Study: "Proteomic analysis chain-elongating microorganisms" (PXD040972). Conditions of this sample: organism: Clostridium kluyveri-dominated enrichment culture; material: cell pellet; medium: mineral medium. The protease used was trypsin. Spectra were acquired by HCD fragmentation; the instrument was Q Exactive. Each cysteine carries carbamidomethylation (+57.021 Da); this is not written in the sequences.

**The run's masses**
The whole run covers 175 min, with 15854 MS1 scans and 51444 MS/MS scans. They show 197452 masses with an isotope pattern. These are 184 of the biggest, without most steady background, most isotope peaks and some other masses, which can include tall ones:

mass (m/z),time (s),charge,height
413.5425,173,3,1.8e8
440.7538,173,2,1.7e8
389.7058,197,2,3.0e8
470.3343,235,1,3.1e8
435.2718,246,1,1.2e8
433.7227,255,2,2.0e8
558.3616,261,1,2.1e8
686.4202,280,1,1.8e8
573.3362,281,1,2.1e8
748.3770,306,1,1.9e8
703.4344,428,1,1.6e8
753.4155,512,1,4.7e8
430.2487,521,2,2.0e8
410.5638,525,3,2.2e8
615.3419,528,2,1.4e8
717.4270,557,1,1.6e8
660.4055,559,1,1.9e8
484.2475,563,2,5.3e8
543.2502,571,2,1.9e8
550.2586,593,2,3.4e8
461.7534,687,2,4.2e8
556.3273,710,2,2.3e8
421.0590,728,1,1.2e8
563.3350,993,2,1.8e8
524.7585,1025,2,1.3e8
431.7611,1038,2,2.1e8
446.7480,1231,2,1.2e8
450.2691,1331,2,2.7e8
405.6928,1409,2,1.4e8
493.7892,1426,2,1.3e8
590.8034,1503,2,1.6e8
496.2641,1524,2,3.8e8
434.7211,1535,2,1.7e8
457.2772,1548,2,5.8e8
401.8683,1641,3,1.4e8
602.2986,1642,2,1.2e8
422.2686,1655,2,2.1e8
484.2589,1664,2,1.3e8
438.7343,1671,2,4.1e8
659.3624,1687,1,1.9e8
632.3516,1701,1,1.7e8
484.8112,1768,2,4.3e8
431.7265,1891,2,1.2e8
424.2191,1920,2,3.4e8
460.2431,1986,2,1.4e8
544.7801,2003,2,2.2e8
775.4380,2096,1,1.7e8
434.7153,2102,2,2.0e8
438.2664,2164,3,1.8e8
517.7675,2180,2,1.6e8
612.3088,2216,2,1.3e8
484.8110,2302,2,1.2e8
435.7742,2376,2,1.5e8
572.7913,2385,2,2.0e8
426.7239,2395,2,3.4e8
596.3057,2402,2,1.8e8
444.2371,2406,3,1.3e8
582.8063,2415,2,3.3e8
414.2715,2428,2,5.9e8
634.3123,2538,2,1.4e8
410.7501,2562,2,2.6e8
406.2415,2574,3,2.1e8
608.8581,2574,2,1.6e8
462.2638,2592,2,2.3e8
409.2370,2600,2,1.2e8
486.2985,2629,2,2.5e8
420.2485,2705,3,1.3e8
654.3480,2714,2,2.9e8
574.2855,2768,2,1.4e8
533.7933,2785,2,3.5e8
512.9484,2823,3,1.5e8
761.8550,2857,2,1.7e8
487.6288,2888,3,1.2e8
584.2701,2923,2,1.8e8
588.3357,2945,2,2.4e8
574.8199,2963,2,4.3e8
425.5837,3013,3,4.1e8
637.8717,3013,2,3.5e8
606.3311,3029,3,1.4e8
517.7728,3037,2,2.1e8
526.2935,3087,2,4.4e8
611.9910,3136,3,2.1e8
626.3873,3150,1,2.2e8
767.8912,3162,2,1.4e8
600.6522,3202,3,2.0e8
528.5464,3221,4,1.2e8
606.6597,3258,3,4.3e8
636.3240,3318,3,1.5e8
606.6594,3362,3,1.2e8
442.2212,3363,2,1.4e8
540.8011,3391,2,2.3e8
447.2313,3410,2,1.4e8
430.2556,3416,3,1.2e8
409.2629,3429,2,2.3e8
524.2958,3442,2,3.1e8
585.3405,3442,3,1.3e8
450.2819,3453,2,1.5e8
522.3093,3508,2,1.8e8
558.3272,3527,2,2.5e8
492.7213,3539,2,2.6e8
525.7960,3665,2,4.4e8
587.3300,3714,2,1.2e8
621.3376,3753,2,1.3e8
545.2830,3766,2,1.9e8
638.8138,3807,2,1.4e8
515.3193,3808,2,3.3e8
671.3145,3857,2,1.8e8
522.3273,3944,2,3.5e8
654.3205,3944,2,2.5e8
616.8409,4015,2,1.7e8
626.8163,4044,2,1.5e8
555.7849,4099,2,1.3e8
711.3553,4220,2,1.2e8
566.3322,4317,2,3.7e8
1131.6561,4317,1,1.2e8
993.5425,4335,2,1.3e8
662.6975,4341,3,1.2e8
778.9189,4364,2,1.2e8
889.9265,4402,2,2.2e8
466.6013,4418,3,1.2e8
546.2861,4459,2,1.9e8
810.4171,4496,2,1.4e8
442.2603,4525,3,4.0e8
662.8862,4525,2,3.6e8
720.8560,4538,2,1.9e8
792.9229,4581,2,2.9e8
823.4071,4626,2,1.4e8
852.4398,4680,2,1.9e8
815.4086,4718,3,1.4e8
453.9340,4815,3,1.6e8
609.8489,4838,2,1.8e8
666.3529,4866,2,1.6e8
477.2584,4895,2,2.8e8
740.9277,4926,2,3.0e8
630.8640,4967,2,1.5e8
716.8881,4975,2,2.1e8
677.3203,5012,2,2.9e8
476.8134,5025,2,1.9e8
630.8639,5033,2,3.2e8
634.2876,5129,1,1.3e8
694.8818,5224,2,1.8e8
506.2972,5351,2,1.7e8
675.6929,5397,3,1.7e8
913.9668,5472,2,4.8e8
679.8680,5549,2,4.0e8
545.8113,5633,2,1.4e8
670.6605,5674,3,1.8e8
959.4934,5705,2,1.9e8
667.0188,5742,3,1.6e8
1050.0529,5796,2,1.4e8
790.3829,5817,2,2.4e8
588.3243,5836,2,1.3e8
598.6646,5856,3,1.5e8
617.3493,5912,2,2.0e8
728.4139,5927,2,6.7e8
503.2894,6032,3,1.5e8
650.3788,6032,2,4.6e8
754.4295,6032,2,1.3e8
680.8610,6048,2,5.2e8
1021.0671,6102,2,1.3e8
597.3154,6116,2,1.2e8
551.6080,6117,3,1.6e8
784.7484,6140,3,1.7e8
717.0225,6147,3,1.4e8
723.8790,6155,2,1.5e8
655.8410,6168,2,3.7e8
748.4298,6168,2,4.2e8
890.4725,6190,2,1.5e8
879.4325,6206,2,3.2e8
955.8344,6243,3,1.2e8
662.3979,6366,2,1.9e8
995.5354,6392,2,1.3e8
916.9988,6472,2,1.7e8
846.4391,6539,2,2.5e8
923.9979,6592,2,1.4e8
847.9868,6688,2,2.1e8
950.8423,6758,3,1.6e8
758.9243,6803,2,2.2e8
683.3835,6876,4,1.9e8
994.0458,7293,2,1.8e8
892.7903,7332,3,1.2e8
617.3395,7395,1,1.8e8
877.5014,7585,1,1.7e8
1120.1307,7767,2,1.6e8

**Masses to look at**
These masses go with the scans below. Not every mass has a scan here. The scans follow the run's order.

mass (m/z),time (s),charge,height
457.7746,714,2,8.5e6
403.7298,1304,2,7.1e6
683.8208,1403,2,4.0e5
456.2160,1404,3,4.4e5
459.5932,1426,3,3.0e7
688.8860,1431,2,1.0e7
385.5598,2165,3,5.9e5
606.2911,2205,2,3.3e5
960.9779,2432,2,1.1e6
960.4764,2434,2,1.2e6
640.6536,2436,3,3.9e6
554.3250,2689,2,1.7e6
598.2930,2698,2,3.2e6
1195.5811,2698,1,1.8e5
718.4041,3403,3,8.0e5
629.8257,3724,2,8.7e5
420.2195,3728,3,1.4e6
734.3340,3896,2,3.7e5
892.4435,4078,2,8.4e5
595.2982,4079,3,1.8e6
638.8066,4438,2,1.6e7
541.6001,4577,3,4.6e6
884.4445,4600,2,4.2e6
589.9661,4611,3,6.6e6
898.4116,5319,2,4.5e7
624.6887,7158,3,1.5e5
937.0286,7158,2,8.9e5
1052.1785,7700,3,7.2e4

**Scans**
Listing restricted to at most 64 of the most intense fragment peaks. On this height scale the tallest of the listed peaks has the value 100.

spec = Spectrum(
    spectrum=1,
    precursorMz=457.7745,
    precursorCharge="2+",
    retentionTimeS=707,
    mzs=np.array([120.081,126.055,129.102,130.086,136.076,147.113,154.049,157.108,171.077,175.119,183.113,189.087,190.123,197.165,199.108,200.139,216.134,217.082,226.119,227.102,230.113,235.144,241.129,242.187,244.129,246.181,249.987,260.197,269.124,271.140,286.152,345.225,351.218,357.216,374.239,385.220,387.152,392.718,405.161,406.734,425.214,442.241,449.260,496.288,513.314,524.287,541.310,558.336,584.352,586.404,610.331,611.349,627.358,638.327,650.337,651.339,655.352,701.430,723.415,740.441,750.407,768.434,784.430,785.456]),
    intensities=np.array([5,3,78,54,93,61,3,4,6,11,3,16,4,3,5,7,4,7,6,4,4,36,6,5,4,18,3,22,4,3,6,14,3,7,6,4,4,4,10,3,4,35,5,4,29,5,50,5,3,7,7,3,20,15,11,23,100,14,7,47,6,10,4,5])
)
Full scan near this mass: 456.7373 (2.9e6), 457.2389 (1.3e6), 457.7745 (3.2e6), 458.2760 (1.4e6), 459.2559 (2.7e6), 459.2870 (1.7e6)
Putative peptide: REVGVNLK
Certainty: 0.99
Also possible: none
Ion assignments: b6 655.352, y1-H2O 129.102, y1 147.113, y1-NH3 130.086, b5 541.310, a7 740.441, b4 442.241, a5 513.314, y2 260.197, a6 627.358, b6-NH3 638.327, b7 768.434, y3-NH3 357.216, y3 374.239, b2 286.152, precursor-NH3 2+ 449.260, b5-NH3 524.287, y2-H2O 242.187, b3 385.220, b4-NH3 425.214, b2-NH3 269.124, int GVN 271.140

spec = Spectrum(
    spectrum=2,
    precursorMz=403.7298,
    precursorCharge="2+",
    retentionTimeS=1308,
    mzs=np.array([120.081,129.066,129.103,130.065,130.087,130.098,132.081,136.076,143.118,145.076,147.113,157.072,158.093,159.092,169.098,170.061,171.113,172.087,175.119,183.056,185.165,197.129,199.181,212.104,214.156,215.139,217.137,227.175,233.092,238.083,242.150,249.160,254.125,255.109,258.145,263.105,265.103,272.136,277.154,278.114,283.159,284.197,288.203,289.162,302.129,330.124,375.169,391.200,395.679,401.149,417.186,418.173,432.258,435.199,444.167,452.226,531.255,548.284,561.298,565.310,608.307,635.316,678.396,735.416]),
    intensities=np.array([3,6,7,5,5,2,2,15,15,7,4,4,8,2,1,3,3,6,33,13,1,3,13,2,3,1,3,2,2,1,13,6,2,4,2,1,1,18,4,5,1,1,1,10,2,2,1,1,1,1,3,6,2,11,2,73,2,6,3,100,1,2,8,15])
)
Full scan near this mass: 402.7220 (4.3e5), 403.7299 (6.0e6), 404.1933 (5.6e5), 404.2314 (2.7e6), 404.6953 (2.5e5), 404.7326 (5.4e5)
Putative peptide: AGIIYNR
Certainty: 0.95
Also possible: none
Ion assignments: y4 565.310, y3 452.226, y1 175.119, y2-NH3 272.136, imm Y 136.076, int GI-CO 143.118, y6 735.416, int II-CO 199.181, b3 242.150, y3-NH3 435.199, y2 289.162, y5 678.396, y1-NH3 158.093, int IY-CO 249.160, y4-NH3 548.284, b2 129.066, int YN 278.114, int IY 277.154, a3 214.156, int GI 171.113, int II 227.175, int IYN 391.200, y4 2+ 283.159, int GII 284.197

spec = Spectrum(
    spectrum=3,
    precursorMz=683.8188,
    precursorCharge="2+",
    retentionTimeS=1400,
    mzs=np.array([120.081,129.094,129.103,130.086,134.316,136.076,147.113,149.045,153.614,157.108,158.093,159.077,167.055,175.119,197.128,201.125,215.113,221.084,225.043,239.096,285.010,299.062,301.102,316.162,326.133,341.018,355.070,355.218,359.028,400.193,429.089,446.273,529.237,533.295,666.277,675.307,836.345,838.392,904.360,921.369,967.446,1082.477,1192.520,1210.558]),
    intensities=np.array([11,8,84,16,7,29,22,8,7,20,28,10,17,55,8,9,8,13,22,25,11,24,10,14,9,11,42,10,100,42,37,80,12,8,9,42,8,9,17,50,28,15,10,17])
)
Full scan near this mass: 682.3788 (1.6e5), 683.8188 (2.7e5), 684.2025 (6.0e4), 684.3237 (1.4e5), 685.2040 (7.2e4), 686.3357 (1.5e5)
Putative peptide: RQDEYGGDITGR
Certainty: 0.90
Also possible: none
Ion assignments: y4 446.273, y1 175.119, b8 921.369, b3 400.193, precursor-NH3 2+ 675.307, imm Y 136.076, y9 967.446, y1-NH3 158.093, y1-H2O 157.108, y10 1082.477, y3-NH3 316.162, b4 529.237, b11 1192.520, int TG 159.077, y2-NH3 215.113

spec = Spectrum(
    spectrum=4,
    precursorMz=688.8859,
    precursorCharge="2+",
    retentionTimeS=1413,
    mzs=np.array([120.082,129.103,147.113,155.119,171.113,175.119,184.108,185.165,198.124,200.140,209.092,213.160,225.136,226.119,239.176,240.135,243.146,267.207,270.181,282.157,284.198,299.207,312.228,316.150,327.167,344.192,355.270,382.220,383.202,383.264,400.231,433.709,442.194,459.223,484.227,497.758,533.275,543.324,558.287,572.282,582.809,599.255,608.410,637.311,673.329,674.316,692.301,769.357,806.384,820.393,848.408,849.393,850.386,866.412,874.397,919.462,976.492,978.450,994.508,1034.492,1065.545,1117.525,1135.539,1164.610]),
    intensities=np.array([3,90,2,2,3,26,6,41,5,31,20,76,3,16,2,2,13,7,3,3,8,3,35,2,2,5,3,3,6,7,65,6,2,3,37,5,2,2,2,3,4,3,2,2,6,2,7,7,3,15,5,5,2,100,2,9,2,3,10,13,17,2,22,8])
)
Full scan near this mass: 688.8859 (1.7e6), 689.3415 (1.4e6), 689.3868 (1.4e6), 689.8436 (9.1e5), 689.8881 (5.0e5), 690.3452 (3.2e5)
Putative peptide: VLVAKPGLDGHDR
Certainty: 0.99
Also possible: none
Ion assignments: y8 866.412, b2 213.160, a2 185.165, y4 484.227, b3 312.228, int AK 200.140, y1 175.119, y10 1065.545, y9 994.508, y11 1164.610, int LVA 284.198, b4 383.264, y7 769.357, y8 2+ 433.709, y8-NH3 849.393, y9 2+ 497.758, y8-H2O 848.408, y11 2+ 582.809, int VAK 299.207, a4 355.270, int VA 171.113, y5 599.255, y9-H2O 976.492, b6 608.410, y10 2+ 533.275

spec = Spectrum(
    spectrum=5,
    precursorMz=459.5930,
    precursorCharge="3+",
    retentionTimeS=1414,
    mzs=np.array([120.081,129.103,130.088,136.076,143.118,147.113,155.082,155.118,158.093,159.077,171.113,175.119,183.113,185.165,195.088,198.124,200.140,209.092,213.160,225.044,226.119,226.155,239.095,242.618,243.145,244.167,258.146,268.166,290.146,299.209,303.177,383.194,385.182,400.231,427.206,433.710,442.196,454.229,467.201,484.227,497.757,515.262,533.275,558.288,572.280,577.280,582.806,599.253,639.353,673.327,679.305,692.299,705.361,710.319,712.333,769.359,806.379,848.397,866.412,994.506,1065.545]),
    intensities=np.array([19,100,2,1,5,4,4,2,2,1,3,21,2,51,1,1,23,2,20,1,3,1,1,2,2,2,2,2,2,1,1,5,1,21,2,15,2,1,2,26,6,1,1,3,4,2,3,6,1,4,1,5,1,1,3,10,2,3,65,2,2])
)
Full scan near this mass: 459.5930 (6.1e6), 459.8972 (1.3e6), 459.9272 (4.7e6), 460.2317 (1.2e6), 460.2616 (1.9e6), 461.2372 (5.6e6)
The same neutral mass as scan 4, at another charge and at about the same time. The peaks in common include that scan's y7, y8, y8 2+, y9, y9 2+, y10, y10 2+ and y11 2+.
Putative peptide: VLVAKPGLDGHDR
Certainty: 0.99
Also possible: none
Ion assignments: y8 866.412, a2 185.165, y4 484.227, int AK 200.140, y1 175.119, b2 213.160, y8 2+ 433.710, y7 769.359, y9 2+ 497.757, y5 599.253, int PGLD 383.194, int VA-CO 143.118, int PG 155.082, y8-H2O 848.397, y11 2+ 582.806, int VA 171.113, y6 712.333, y2 290.146, y9 994.506, y10 1065.545, int PGL 268.166, y1-NH3 158.093, y4 2+ 242.618, y3 427.206, y4-NH3 467.201, y10 2+ 533.275, int VAK 299.209, y12 2+ 639.353, int KP 226.155, y7 2+ 385.182, int GH 195.088
Another precursor seems to contribute: NKTDVFTGDPQR/3 at m/z 459.90, with b2 243.145, y2 303.177, y3 400.231, b5 558.288, y5 572.280, y6 673.327, b6 705.361

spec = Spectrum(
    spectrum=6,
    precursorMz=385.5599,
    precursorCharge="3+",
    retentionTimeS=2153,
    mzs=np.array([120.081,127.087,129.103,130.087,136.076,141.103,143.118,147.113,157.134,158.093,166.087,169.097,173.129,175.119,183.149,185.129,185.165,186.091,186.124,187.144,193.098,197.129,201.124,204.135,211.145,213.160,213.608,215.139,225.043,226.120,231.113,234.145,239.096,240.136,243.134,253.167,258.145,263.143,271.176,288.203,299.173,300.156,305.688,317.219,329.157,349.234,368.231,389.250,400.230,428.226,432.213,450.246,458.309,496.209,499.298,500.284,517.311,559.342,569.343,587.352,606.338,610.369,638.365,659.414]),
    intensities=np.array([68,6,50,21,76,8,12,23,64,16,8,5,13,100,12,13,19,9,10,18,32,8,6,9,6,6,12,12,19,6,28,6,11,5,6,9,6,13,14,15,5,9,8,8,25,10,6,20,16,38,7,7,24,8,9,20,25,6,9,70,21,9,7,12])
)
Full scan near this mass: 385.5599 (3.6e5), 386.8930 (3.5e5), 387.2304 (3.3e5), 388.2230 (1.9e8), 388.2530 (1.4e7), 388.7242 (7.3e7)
Putative peptide: DGRVPLQTLR
Certainty: 0.98
Also possible: none
Ion assignments: y1 175.119, b4 428.226, y4 517.311, b3 329.157, y3 389.250, y4-NH3 500.284, y1-NH3 158.093, a4 400.230, y2 288.203, y2-NH3 271.176, b5 2+ 263.143, y3-H2O 2+ 186.124, a6 610.369, y4-H2O 499.298, b6 638.365

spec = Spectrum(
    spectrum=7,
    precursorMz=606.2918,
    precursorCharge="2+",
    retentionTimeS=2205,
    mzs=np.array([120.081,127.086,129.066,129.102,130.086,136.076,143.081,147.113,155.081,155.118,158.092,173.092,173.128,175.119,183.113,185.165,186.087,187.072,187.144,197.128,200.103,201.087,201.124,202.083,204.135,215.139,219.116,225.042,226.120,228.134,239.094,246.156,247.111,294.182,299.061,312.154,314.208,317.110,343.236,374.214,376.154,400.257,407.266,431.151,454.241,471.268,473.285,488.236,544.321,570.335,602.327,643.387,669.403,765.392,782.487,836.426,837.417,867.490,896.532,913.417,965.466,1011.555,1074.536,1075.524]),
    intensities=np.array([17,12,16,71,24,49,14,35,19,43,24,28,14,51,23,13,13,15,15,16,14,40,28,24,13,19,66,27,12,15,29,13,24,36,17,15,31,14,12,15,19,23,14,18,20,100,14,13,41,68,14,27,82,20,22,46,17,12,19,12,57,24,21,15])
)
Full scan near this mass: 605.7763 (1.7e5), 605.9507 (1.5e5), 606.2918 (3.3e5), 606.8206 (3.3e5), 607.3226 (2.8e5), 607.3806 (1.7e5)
Putative peptide: M[Oxidation]VEAYEQGLR
Certainty: 0.99
Also possible: none
Ion assignments: a2 219.116, y8 965.466, y1 175.119, imm Y 136.076, y7 836.426, y1-NH3 158.092, b2 247.111, b2-CH4SO 183.113, y6 765.392, b3 376.154, b3-CH4SO 312.154, y4 473.285, y5 602.327

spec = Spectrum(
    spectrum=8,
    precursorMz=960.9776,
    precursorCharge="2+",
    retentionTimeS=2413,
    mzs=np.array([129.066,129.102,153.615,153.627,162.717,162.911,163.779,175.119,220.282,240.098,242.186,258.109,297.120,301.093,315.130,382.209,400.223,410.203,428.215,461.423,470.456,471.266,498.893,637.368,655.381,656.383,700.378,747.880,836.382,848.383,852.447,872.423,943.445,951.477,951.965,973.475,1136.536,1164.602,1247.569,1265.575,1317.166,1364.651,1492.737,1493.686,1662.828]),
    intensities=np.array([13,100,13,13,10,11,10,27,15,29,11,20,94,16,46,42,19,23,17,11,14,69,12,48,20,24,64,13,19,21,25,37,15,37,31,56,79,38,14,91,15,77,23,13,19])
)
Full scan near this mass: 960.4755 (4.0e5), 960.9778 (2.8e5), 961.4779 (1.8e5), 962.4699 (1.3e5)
Putative peptide: EQGLKVEYTGDTQPAQR isolated at M+1
Certainty: 0.99
Also possible: none
Ion assignments: b3-H2O 297.120, y11 1265.575, y10 1136.536, y12 1364.651, y4 471.266, y6 700.378, y9 973.475, b6-H2O 637.368, b3 315.130, precursor-H2O 2+ 951.477, y8 872.423, precursor-NH3 2+ 951.965, b2-H2O 240.098, y1 175.119, b6 13C 656.383, y13 1492.737, b4-H2O 410.203, b6 655.381, b2 258.109, y15 1662.828, a4 400.223, b4 428.215, y11-H2O 1247.569, int LK 242.186

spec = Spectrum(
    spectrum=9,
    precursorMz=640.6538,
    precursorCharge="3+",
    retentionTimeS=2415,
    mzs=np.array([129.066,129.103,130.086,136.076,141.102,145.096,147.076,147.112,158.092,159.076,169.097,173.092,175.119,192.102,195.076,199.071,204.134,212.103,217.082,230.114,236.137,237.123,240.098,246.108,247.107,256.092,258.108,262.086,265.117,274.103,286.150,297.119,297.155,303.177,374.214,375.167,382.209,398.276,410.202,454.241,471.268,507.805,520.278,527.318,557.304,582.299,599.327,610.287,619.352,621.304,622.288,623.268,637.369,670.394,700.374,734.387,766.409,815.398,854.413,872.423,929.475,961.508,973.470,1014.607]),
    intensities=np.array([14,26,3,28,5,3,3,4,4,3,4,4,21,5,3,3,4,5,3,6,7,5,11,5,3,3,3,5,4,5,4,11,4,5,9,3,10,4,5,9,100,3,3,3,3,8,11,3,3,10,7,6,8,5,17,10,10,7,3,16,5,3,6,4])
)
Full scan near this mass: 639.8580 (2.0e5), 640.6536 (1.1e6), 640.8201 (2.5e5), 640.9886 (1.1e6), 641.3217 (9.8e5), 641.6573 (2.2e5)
Putative peptide: EQGLKVEYTGDTQPAQR
Certainty: 0.99
Also possible: none
Ion assignments: y4 471.268, imm Y 136.076, y1 175.119, y6 700.374, y8 872.423, b2-H2O 240.098, y5 599.327, b3-H2O 297.119, b7-H2O 766.409, y4-NH3 454.241, y3 374.214, b6-H2O 637.369, y5-NH3 582.299, y7 815.398, y4 2+ 236.137, a2 230.114, y9 973.470, int YT-CO 237.123, b8-H2O 929.475, b4-H2O 410.202, int PA-CO 141.102, int TGD 274.103, y2 303.177, y1-NH3 158.092, y2-NH3 286.150, int YT 265.117, int GLKV 398.276, int PA 169.097, int QPA 297.155, int YT-H2O 247.107, int DT 217.082, int TGD-H2O 256.092, int KVEY 520.278, y8-H2O 854.413, int TG 159.076, int DT-H2O 199.071, b2 258.108

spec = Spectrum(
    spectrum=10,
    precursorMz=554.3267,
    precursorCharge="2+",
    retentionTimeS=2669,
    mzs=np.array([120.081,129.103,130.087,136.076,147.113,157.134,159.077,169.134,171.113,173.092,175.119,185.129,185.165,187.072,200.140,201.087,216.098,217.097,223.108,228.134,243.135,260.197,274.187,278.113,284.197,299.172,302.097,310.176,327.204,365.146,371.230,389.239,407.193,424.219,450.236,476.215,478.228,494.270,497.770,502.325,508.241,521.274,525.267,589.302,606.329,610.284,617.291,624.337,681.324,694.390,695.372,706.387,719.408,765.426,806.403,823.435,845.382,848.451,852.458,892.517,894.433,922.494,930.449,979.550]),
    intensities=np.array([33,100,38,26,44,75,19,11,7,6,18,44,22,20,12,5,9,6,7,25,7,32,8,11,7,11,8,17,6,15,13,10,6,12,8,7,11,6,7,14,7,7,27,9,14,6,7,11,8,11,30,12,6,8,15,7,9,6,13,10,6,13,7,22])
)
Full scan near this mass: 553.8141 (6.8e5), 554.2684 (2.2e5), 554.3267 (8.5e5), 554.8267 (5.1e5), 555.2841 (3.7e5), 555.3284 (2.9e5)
Putative peptide: KSYNIIELK
Certainty: 0.99
Also possible: none
Ion assignments: y1-H2O 129.103, y1 147.113, y1-NH3 130.087, y2 260.197, imm Y 136.076, y8 979.550, int SYN 365.146, b5 606.329, y4 502.325, y3-H2O 371.230, int SYNI 478.228, y7 892.517, y3 389.239, b5-NH3 589.302, b4-NH3 476.215, b7 848.451, b6 719.408

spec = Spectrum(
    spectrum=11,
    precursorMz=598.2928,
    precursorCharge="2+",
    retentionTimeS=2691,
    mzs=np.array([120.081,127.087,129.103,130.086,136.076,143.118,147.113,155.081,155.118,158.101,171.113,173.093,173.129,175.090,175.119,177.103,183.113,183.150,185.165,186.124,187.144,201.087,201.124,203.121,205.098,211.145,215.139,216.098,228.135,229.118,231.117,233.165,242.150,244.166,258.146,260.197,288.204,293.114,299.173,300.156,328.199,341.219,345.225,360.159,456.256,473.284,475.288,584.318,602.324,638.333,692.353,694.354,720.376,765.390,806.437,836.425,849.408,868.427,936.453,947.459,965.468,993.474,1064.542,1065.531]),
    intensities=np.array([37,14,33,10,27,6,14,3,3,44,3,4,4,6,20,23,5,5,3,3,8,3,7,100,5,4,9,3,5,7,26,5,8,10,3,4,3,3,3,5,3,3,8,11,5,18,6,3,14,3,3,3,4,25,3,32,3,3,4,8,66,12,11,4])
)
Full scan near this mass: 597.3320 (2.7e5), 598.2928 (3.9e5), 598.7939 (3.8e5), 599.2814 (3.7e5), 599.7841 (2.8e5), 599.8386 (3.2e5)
Compared with scan 7, the neutral mass is about 16.00 Da lighter. Shared peaks include that scan's y1, y4, y5, y6, y7 and y8. Moved by the same mass: scan 7's b2 to 231.117, b3 to 360.159.
Putative peptide: MVEAYEQGLR
Certainty: 0.99
Also possible: none
Ion assignments: a2 203.121, y8 965.468, y7 836.425, imm Y 136.076, b2 231.117, y6 765.390, y1 175.119, y4 473.284, y5 602.324, y9 1064.542, b3 360.159, y8-H2O 947.459, y3 345.225, int VE-CO 201.124, int VE 229.118, int GL-CO 143.118, int VEA 300.156, y4-NH3 456.256, int EA-CO 173.093, int QGL 299.173, int GL 171.113, int YE 293.114, y5-H2O 584.318, y3-NH3 328.199, y2 288.204, int EA 201.087

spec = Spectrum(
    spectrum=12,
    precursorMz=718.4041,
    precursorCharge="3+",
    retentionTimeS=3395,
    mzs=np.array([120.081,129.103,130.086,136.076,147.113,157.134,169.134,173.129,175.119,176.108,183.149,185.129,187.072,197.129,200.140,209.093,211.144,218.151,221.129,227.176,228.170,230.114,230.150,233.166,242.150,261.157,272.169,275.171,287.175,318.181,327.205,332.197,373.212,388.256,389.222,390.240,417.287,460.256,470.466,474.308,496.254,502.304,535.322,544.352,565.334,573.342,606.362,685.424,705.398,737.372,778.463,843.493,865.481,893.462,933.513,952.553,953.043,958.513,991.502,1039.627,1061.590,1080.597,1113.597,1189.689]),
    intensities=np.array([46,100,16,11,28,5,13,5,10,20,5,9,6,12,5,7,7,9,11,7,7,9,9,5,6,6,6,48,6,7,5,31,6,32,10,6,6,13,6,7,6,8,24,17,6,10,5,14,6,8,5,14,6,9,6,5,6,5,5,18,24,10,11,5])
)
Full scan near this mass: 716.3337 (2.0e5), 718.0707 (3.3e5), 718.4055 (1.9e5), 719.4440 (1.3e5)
Putative peptide: unknown

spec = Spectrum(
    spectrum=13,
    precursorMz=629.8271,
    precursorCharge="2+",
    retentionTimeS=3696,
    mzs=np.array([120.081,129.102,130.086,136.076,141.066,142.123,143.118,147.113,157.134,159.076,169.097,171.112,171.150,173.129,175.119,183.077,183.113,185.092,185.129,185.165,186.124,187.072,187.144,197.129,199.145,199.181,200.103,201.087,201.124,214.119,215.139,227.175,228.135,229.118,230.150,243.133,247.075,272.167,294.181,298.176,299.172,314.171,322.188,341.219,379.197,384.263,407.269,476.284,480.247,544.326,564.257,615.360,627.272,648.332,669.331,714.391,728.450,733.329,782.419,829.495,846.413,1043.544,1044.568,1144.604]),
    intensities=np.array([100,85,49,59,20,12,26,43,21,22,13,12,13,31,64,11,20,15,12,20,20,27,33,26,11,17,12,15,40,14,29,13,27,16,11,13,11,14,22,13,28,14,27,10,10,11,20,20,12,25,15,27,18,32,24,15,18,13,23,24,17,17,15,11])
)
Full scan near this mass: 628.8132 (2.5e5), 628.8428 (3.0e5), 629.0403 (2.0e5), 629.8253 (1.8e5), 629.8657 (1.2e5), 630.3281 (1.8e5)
Putative peptide: ADNETLAHLFK
Certainty: 0.99
Also possible: none
Ion assignments: imm F 120.081, y1-H2O 129.102, y1-NH3 130.086, y1 147.113, b2 187.072, int LAH 322.188, y5 615.360, y4 544.326, y7 829.495, y2 294.181, a2 159.076, y3 407.269, y6 728.450

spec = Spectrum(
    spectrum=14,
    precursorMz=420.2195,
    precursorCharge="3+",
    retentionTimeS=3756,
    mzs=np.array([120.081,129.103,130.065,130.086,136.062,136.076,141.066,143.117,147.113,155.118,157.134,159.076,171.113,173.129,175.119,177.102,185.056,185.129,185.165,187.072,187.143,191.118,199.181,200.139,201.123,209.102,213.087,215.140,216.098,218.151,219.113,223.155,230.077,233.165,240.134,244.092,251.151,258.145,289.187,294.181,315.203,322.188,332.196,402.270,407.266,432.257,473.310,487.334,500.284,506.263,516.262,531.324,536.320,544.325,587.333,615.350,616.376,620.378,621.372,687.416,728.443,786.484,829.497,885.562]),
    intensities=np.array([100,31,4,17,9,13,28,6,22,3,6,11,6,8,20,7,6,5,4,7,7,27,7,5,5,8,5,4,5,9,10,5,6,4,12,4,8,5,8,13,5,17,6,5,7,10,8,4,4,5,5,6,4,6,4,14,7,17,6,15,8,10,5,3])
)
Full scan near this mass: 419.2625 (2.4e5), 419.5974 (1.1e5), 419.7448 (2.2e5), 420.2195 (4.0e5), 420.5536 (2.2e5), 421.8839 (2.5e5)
Same neutral mass as scan 13, in a different charge state. Recurring here: scan 13's b2, y1, y2, y3, y4, y6 and y7.
Putative peptide: ADNETLAHLFK
Certainty: 0.99
Also possible: none
Ion assignments: imm F 120.081, y1-H2O 129.103, y1 147.113, int LAH 322.188, y1-NH3 130.086, y2 294.181, a2 159.076, y6 728.443, y3 407.266, b2 187.072, y4 544.325, y7 829.497

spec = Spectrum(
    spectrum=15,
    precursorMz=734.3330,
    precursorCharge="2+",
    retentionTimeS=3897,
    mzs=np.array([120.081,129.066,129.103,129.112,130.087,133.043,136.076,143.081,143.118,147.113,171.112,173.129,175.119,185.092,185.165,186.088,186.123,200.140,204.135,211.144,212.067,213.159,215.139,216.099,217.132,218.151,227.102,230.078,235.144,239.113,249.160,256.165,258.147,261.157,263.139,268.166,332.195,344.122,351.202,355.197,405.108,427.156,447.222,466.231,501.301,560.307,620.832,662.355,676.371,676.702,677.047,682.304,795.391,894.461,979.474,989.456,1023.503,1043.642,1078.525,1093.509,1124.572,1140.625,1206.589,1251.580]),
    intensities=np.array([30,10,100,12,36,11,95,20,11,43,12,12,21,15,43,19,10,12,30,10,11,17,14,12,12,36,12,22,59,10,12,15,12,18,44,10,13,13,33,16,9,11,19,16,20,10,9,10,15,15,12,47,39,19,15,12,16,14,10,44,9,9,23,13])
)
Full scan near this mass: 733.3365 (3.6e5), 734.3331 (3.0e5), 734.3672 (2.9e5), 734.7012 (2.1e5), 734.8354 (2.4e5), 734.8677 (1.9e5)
Putative peptide: DNNTEVLSEDFGK
Certainty: 0.99
Also possible: none
Ion assignments: y1-H2O 129.103, y6 682.304, y1 147.113, y7 795.391, y1-NH3 130.087, y3 351.202, imm F 120.081, y2 204.135, b2 230.078, y8 894.461, y4 466.231, y9 1023.503, b3 344.122, b4-H2O 427.156, b2-H2O 212.067, y2-H2O 186.123

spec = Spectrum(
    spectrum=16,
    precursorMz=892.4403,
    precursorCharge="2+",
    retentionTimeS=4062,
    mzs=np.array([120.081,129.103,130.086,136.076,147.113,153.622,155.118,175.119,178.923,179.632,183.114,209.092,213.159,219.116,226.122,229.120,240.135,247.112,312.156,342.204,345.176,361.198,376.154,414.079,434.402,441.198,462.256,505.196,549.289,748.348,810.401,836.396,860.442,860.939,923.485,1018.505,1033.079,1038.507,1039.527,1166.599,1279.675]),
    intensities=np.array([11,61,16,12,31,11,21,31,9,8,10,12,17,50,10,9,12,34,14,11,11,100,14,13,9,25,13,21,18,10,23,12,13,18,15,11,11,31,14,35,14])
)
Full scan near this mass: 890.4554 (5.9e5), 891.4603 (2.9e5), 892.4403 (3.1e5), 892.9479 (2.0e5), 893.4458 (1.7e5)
Putative peptide: M[Oxidation]VEEIKDINFSESVK
Certainty: 0.99
Also possible: none
Ion assignments: y1-H2O 129.103, a2 219.116, y10 1166.599, b2 247.112, y1 147.113, y9 1038.507, b4-CH4SO 441.198, y7 810.401, b4 505.196, y5 549.289, precursor-CH4SO 2+ 13C 860.939, y1-NH3 130.086, y8 923.485, b3-CH4SO 312.156, y11 1279.675, b3 376.154, y4 462.256, precursor-CH4SO 2+ 860.442, imm F 120.081, b2-CH4SO 183.114

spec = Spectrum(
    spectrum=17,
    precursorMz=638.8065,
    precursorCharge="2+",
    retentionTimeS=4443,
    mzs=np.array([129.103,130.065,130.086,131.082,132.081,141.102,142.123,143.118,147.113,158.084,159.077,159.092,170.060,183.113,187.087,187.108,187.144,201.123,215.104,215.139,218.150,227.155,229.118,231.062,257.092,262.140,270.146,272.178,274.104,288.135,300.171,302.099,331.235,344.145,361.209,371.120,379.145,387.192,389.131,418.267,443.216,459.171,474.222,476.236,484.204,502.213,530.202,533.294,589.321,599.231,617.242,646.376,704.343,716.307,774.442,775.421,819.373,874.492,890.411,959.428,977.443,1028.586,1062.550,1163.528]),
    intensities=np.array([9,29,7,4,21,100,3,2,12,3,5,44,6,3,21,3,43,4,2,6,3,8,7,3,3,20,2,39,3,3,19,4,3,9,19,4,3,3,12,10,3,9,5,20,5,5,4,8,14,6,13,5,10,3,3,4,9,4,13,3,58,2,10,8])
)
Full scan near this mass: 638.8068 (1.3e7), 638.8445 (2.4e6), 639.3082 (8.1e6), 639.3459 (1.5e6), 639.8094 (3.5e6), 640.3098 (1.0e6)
Putative peptide: IWSADDLDVDK
Certainty: 0.99
Also possible: none
Ion assignments: y9 977.443, imm W 159.092, a2 272.178, y4 476.236, y2 262.140, y3 361.209, b2 300.171, y5 589.321, y8 890.411, int SADD 389.131, y1 147.113, y6 704.343, y7 819.373, int DDL 344.145, int DDLD 459.171, y1-H2O 129.103, y10 1163.528, int DL 229.118, y1-NH3 130.086, int SA 159.077, int ADD 302.099, int DL-CO 201.123, int SA-CO 131.082, int DLDV 443.216, int SAD 274.104, y9-H2O 959.428, int DV-CO 187.108, int DD 231.062, int DV 215.104

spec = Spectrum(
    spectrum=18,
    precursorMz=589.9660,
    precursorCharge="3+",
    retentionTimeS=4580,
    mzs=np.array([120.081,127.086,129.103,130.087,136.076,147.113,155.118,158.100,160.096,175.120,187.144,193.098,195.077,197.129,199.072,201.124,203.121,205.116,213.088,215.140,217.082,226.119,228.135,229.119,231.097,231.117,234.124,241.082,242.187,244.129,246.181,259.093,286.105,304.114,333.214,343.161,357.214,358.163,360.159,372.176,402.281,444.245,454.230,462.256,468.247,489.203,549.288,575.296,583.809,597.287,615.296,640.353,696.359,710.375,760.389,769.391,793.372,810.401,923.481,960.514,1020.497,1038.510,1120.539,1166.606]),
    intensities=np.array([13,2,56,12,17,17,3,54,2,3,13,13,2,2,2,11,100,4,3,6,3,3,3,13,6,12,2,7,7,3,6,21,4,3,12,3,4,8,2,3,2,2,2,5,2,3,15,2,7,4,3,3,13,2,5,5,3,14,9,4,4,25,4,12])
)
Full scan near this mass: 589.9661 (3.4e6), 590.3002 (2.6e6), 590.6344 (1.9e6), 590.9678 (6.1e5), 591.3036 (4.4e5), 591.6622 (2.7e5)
Against scan 16, the neutral mass is about 15.99 Da lighter. Shared peaks include scan 16's y1, y4, y5, y7, y8, y9 and y10. Moved by the same mass: that scan's b2 to 231.117, b3 to 360.159, b4 to 489.203.
Putative peptide: MVEEIKDINFSESVK
Certainty: 0.99
Also possible: none
Ion assignments: a2 203.121, y1-H2O 129.103, y9 1038.510, int EE 259.093, y1 147.113, y5 549.288, y7 810.401, int VE 229.119, imm F 120.081, y6 696.359, y1-NH3 130.087, b2 231.117, y10 1166.606, y3 333.214, int VE-CO 201.124, y8 923.481, int VEE 358.163, y10 2+ 583.809, int IK 242.187, int EE-H2O 241.082, int EE-CO 231.097, y2 246.181, y13-H2O 2+ 760.389, y4 462.256, y13 2+ 769.391, int IKD 357.214, int SES-H2O 286.105, y9-H2O 1020.497, int KD 244.129, int EEI 372.176, b4 489.203, int SE 217.082, y11 2+ 640.353, int DIN 343.161, y7-NH3 793.372, int SES 304.114, int IN 228.135, int SE-H2O 199.072, y4-H2O 444.245, b3 360.159, y10-NH3 2+ 575.296

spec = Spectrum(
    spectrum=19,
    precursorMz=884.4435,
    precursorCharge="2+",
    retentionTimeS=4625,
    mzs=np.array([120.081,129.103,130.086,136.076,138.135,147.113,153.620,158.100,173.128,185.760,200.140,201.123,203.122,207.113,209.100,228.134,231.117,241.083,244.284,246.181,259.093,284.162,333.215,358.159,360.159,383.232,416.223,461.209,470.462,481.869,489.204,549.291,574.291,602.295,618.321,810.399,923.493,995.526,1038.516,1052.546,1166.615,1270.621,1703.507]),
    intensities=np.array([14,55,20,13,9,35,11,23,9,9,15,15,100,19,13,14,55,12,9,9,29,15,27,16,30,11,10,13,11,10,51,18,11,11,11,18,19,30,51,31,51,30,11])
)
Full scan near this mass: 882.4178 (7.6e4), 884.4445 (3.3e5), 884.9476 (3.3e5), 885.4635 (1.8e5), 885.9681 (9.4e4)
Same neutral mass as scan 18, in a different charge state. Shared peaks include that scan's y1, y2, y3, y5, y7, y8, y9 and y10.
Putative peptide: MVEEIKDINFSESVK
Certainty: 0.99
Also possible: none
Ion assignments: a2 203.122, b2 231.117, y1-H2O 129.103, b4 489.204, y9 1038.516, y10 1166.615, y1 147.113, b3 360.159, int EE 259.093, y3 333.215, y1-NH3 130.086, y8 923.493, y7 810.399, y5 549.291, int VEE 358.159, int IN-CO 200.140, int IN 228.134, imm F 120.081, a4 461.209, int EE-H2O 241.083, a5 574.291, b5 602.295, y2 246.181

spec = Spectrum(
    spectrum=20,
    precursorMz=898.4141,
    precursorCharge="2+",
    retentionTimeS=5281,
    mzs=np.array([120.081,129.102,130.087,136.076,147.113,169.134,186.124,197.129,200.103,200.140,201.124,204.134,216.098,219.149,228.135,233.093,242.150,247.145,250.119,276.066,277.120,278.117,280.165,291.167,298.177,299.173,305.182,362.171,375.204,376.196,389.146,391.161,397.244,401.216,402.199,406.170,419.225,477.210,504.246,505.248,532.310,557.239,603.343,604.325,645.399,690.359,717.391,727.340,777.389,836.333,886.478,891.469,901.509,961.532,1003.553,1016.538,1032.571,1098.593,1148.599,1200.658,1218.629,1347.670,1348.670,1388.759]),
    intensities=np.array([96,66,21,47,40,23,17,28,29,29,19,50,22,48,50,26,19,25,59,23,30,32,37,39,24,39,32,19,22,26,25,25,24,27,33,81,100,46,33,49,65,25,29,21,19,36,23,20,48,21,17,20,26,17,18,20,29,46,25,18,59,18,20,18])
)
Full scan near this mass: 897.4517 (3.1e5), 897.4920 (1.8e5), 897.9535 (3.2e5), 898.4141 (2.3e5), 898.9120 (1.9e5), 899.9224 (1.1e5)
Putative peptide: VFDCEEDALNAINTGK
Certainty: 0.99
Also possible: none
Ion assignments: y4 419.225, imm F 120.081, y1-H2O 129.102, y5 532.310, y2 204.134, a2 219.149, y1 147.113, int ALN 299.173, y4-NH3 402.199, y3 305.182, y6 603.343, y4-H2O 401.216, y9 901.509, b2 247.145, y7 717.391, y1-NH3 130.087, y10 1016.538, b3 362.171, y2-H2O 186.124

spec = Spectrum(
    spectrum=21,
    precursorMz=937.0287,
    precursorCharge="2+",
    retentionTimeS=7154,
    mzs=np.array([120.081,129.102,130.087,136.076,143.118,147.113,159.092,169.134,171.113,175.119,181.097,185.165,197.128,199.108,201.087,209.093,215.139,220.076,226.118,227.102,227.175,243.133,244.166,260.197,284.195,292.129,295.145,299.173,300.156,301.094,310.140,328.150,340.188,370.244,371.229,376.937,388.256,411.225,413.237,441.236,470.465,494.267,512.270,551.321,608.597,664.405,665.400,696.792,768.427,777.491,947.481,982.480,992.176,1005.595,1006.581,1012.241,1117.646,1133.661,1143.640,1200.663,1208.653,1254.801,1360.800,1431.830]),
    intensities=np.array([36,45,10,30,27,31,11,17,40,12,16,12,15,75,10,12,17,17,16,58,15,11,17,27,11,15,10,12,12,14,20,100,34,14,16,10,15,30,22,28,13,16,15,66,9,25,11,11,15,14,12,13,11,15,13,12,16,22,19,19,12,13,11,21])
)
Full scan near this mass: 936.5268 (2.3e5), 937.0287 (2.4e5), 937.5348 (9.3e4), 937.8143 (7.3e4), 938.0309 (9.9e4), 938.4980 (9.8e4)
Putative peptide: TPEIANLQDLLIYQLK isolated at M+1
Certainty: 0.99
Also possible: none
Ion assignments: b3 328.150, b2 199.108, y4 551.321, int PE 227.102, y1-H2O 129.102, a2 171.113, int PEI 340.188, y1 147.113, int PEIA 411.225, imm Y 136.076, b4 441.236, y2 260.197, y5 664.405, a4 413.237, y9 1133.661, y12 1431.830, b3-H2O 310.140, int EI-CO 215.139, y3-NH3 371.229, b5-H2O 494.267, b2-H2O 181.097, int LL 227.175, y8 1005.595, int YQ 292.129, y3 388.256, b5 512.270, y3-H2O 370.244, y6 777.491, b9 982.480, a3 300.156, b11 1208.653, int IAN 299.173, int PE-H2O 209.093, y11 1360.800, int EI 243.133, y1-NH3 130.087

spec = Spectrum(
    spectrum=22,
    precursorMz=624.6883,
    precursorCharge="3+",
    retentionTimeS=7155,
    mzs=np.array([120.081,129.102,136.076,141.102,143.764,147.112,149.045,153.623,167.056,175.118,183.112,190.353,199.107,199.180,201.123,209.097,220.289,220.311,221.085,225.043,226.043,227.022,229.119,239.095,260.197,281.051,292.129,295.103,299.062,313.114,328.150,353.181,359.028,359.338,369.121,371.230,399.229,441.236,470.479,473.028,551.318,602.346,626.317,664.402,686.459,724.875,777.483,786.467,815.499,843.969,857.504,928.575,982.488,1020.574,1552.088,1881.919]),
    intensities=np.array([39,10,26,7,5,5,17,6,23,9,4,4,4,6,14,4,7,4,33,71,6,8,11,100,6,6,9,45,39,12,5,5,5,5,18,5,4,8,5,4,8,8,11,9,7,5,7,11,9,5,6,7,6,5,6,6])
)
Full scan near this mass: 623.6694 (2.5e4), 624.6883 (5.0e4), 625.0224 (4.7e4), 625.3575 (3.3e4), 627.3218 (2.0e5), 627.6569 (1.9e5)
Putative peptide: TPEIANLQDLLIYQLK
Certainty: 0.90
Also possible: none
Ion assignments: imm Y 136.076, b6 626.317, y1-H2O 129.102, y5 664.402, y4 551.318, b4 441.236, y6 777.483, b9 982.488, y2 260.197, y1 147.112, y3-NH3 371.230, b3 328.150, b2 199.107

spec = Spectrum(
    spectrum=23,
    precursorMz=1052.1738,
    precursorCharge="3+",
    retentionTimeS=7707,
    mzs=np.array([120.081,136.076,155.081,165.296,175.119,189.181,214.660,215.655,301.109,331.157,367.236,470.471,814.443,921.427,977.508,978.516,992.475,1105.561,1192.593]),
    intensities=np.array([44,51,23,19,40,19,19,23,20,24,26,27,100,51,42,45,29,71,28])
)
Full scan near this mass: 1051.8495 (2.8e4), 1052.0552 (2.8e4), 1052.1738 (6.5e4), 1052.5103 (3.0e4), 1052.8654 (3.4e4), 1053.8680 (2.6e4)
Putative peptide: GPVLIDIPTDIMEEDM[Oxidation]DFQYPESVNIR isolated at M+2
Certainty: 0.35
Also possible: GPVLIDIPTDIM[Oxidation]EEDMDFQYPESVNIR isolated at M+2 (confidence 0.25)
Ion assignments (top candidate): y7 814.443, y9 1105.561, imm Y 136.076, y8 13C 978.516, imm F 120.081, y8 977.508, y1 175.119, b4 367.236, b2 155.081

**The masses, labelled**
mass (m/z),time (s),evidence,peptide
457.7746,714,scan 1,REVGVNLK
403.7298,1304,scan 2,AGIIYNR
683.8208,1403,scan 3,RQDEYGGDITGR
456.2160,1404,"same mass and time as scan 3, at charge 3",RQDEYGGDITGR
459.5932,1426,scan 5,VLVAKPGLDGHDR
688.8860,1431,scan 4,VLVAKPGLDGHDR
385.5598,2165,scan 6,DGRVPLQTLR
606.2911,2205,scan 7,M[Oxidation]VEAYEQGLR
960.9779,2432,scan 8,EQGLKVEYTGDTQPAQR isolated at M+1
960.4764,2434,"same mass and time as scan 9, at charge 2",EQGLKVEYTGDTQPAQR
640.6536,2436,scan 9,EQGLKVEYTGDTQPAQR
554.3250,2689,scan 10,KSYNIIELK
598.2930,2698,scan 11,MVEAYEQGLR
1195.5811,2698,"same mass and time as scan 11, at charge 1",MVEAYEQGLR
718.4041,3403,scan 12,unknown
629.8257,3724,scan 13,ADNETLAHLFK
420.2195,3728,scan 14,ADNETLAHLFK
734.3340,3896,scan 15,DNNTEVLSEDFGK
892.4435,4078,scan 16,M[Oxidation]VEEIKDINFSESVK
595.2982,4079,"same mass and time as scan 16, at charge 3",M[Oxidation]VEEIKDINFSESVK
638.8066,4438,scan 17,IWSADDLDVDK
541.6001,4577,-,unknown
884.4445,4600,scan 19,MVEEIKDINFSESVK
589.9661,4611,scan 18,MVEEIKDINFSESVK
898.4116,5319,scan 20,VFDCEEDALNAINTGK
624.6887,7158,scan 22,TPEIANLQDLLIYQLK
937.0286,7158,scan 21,TPEIANLQDLLIYQLK isolated at M+1
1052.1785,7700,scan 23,GPVLIDIPTDIMEEDM[Oxidation]DFQYPESVNIR isolated at M+2 (only a guess)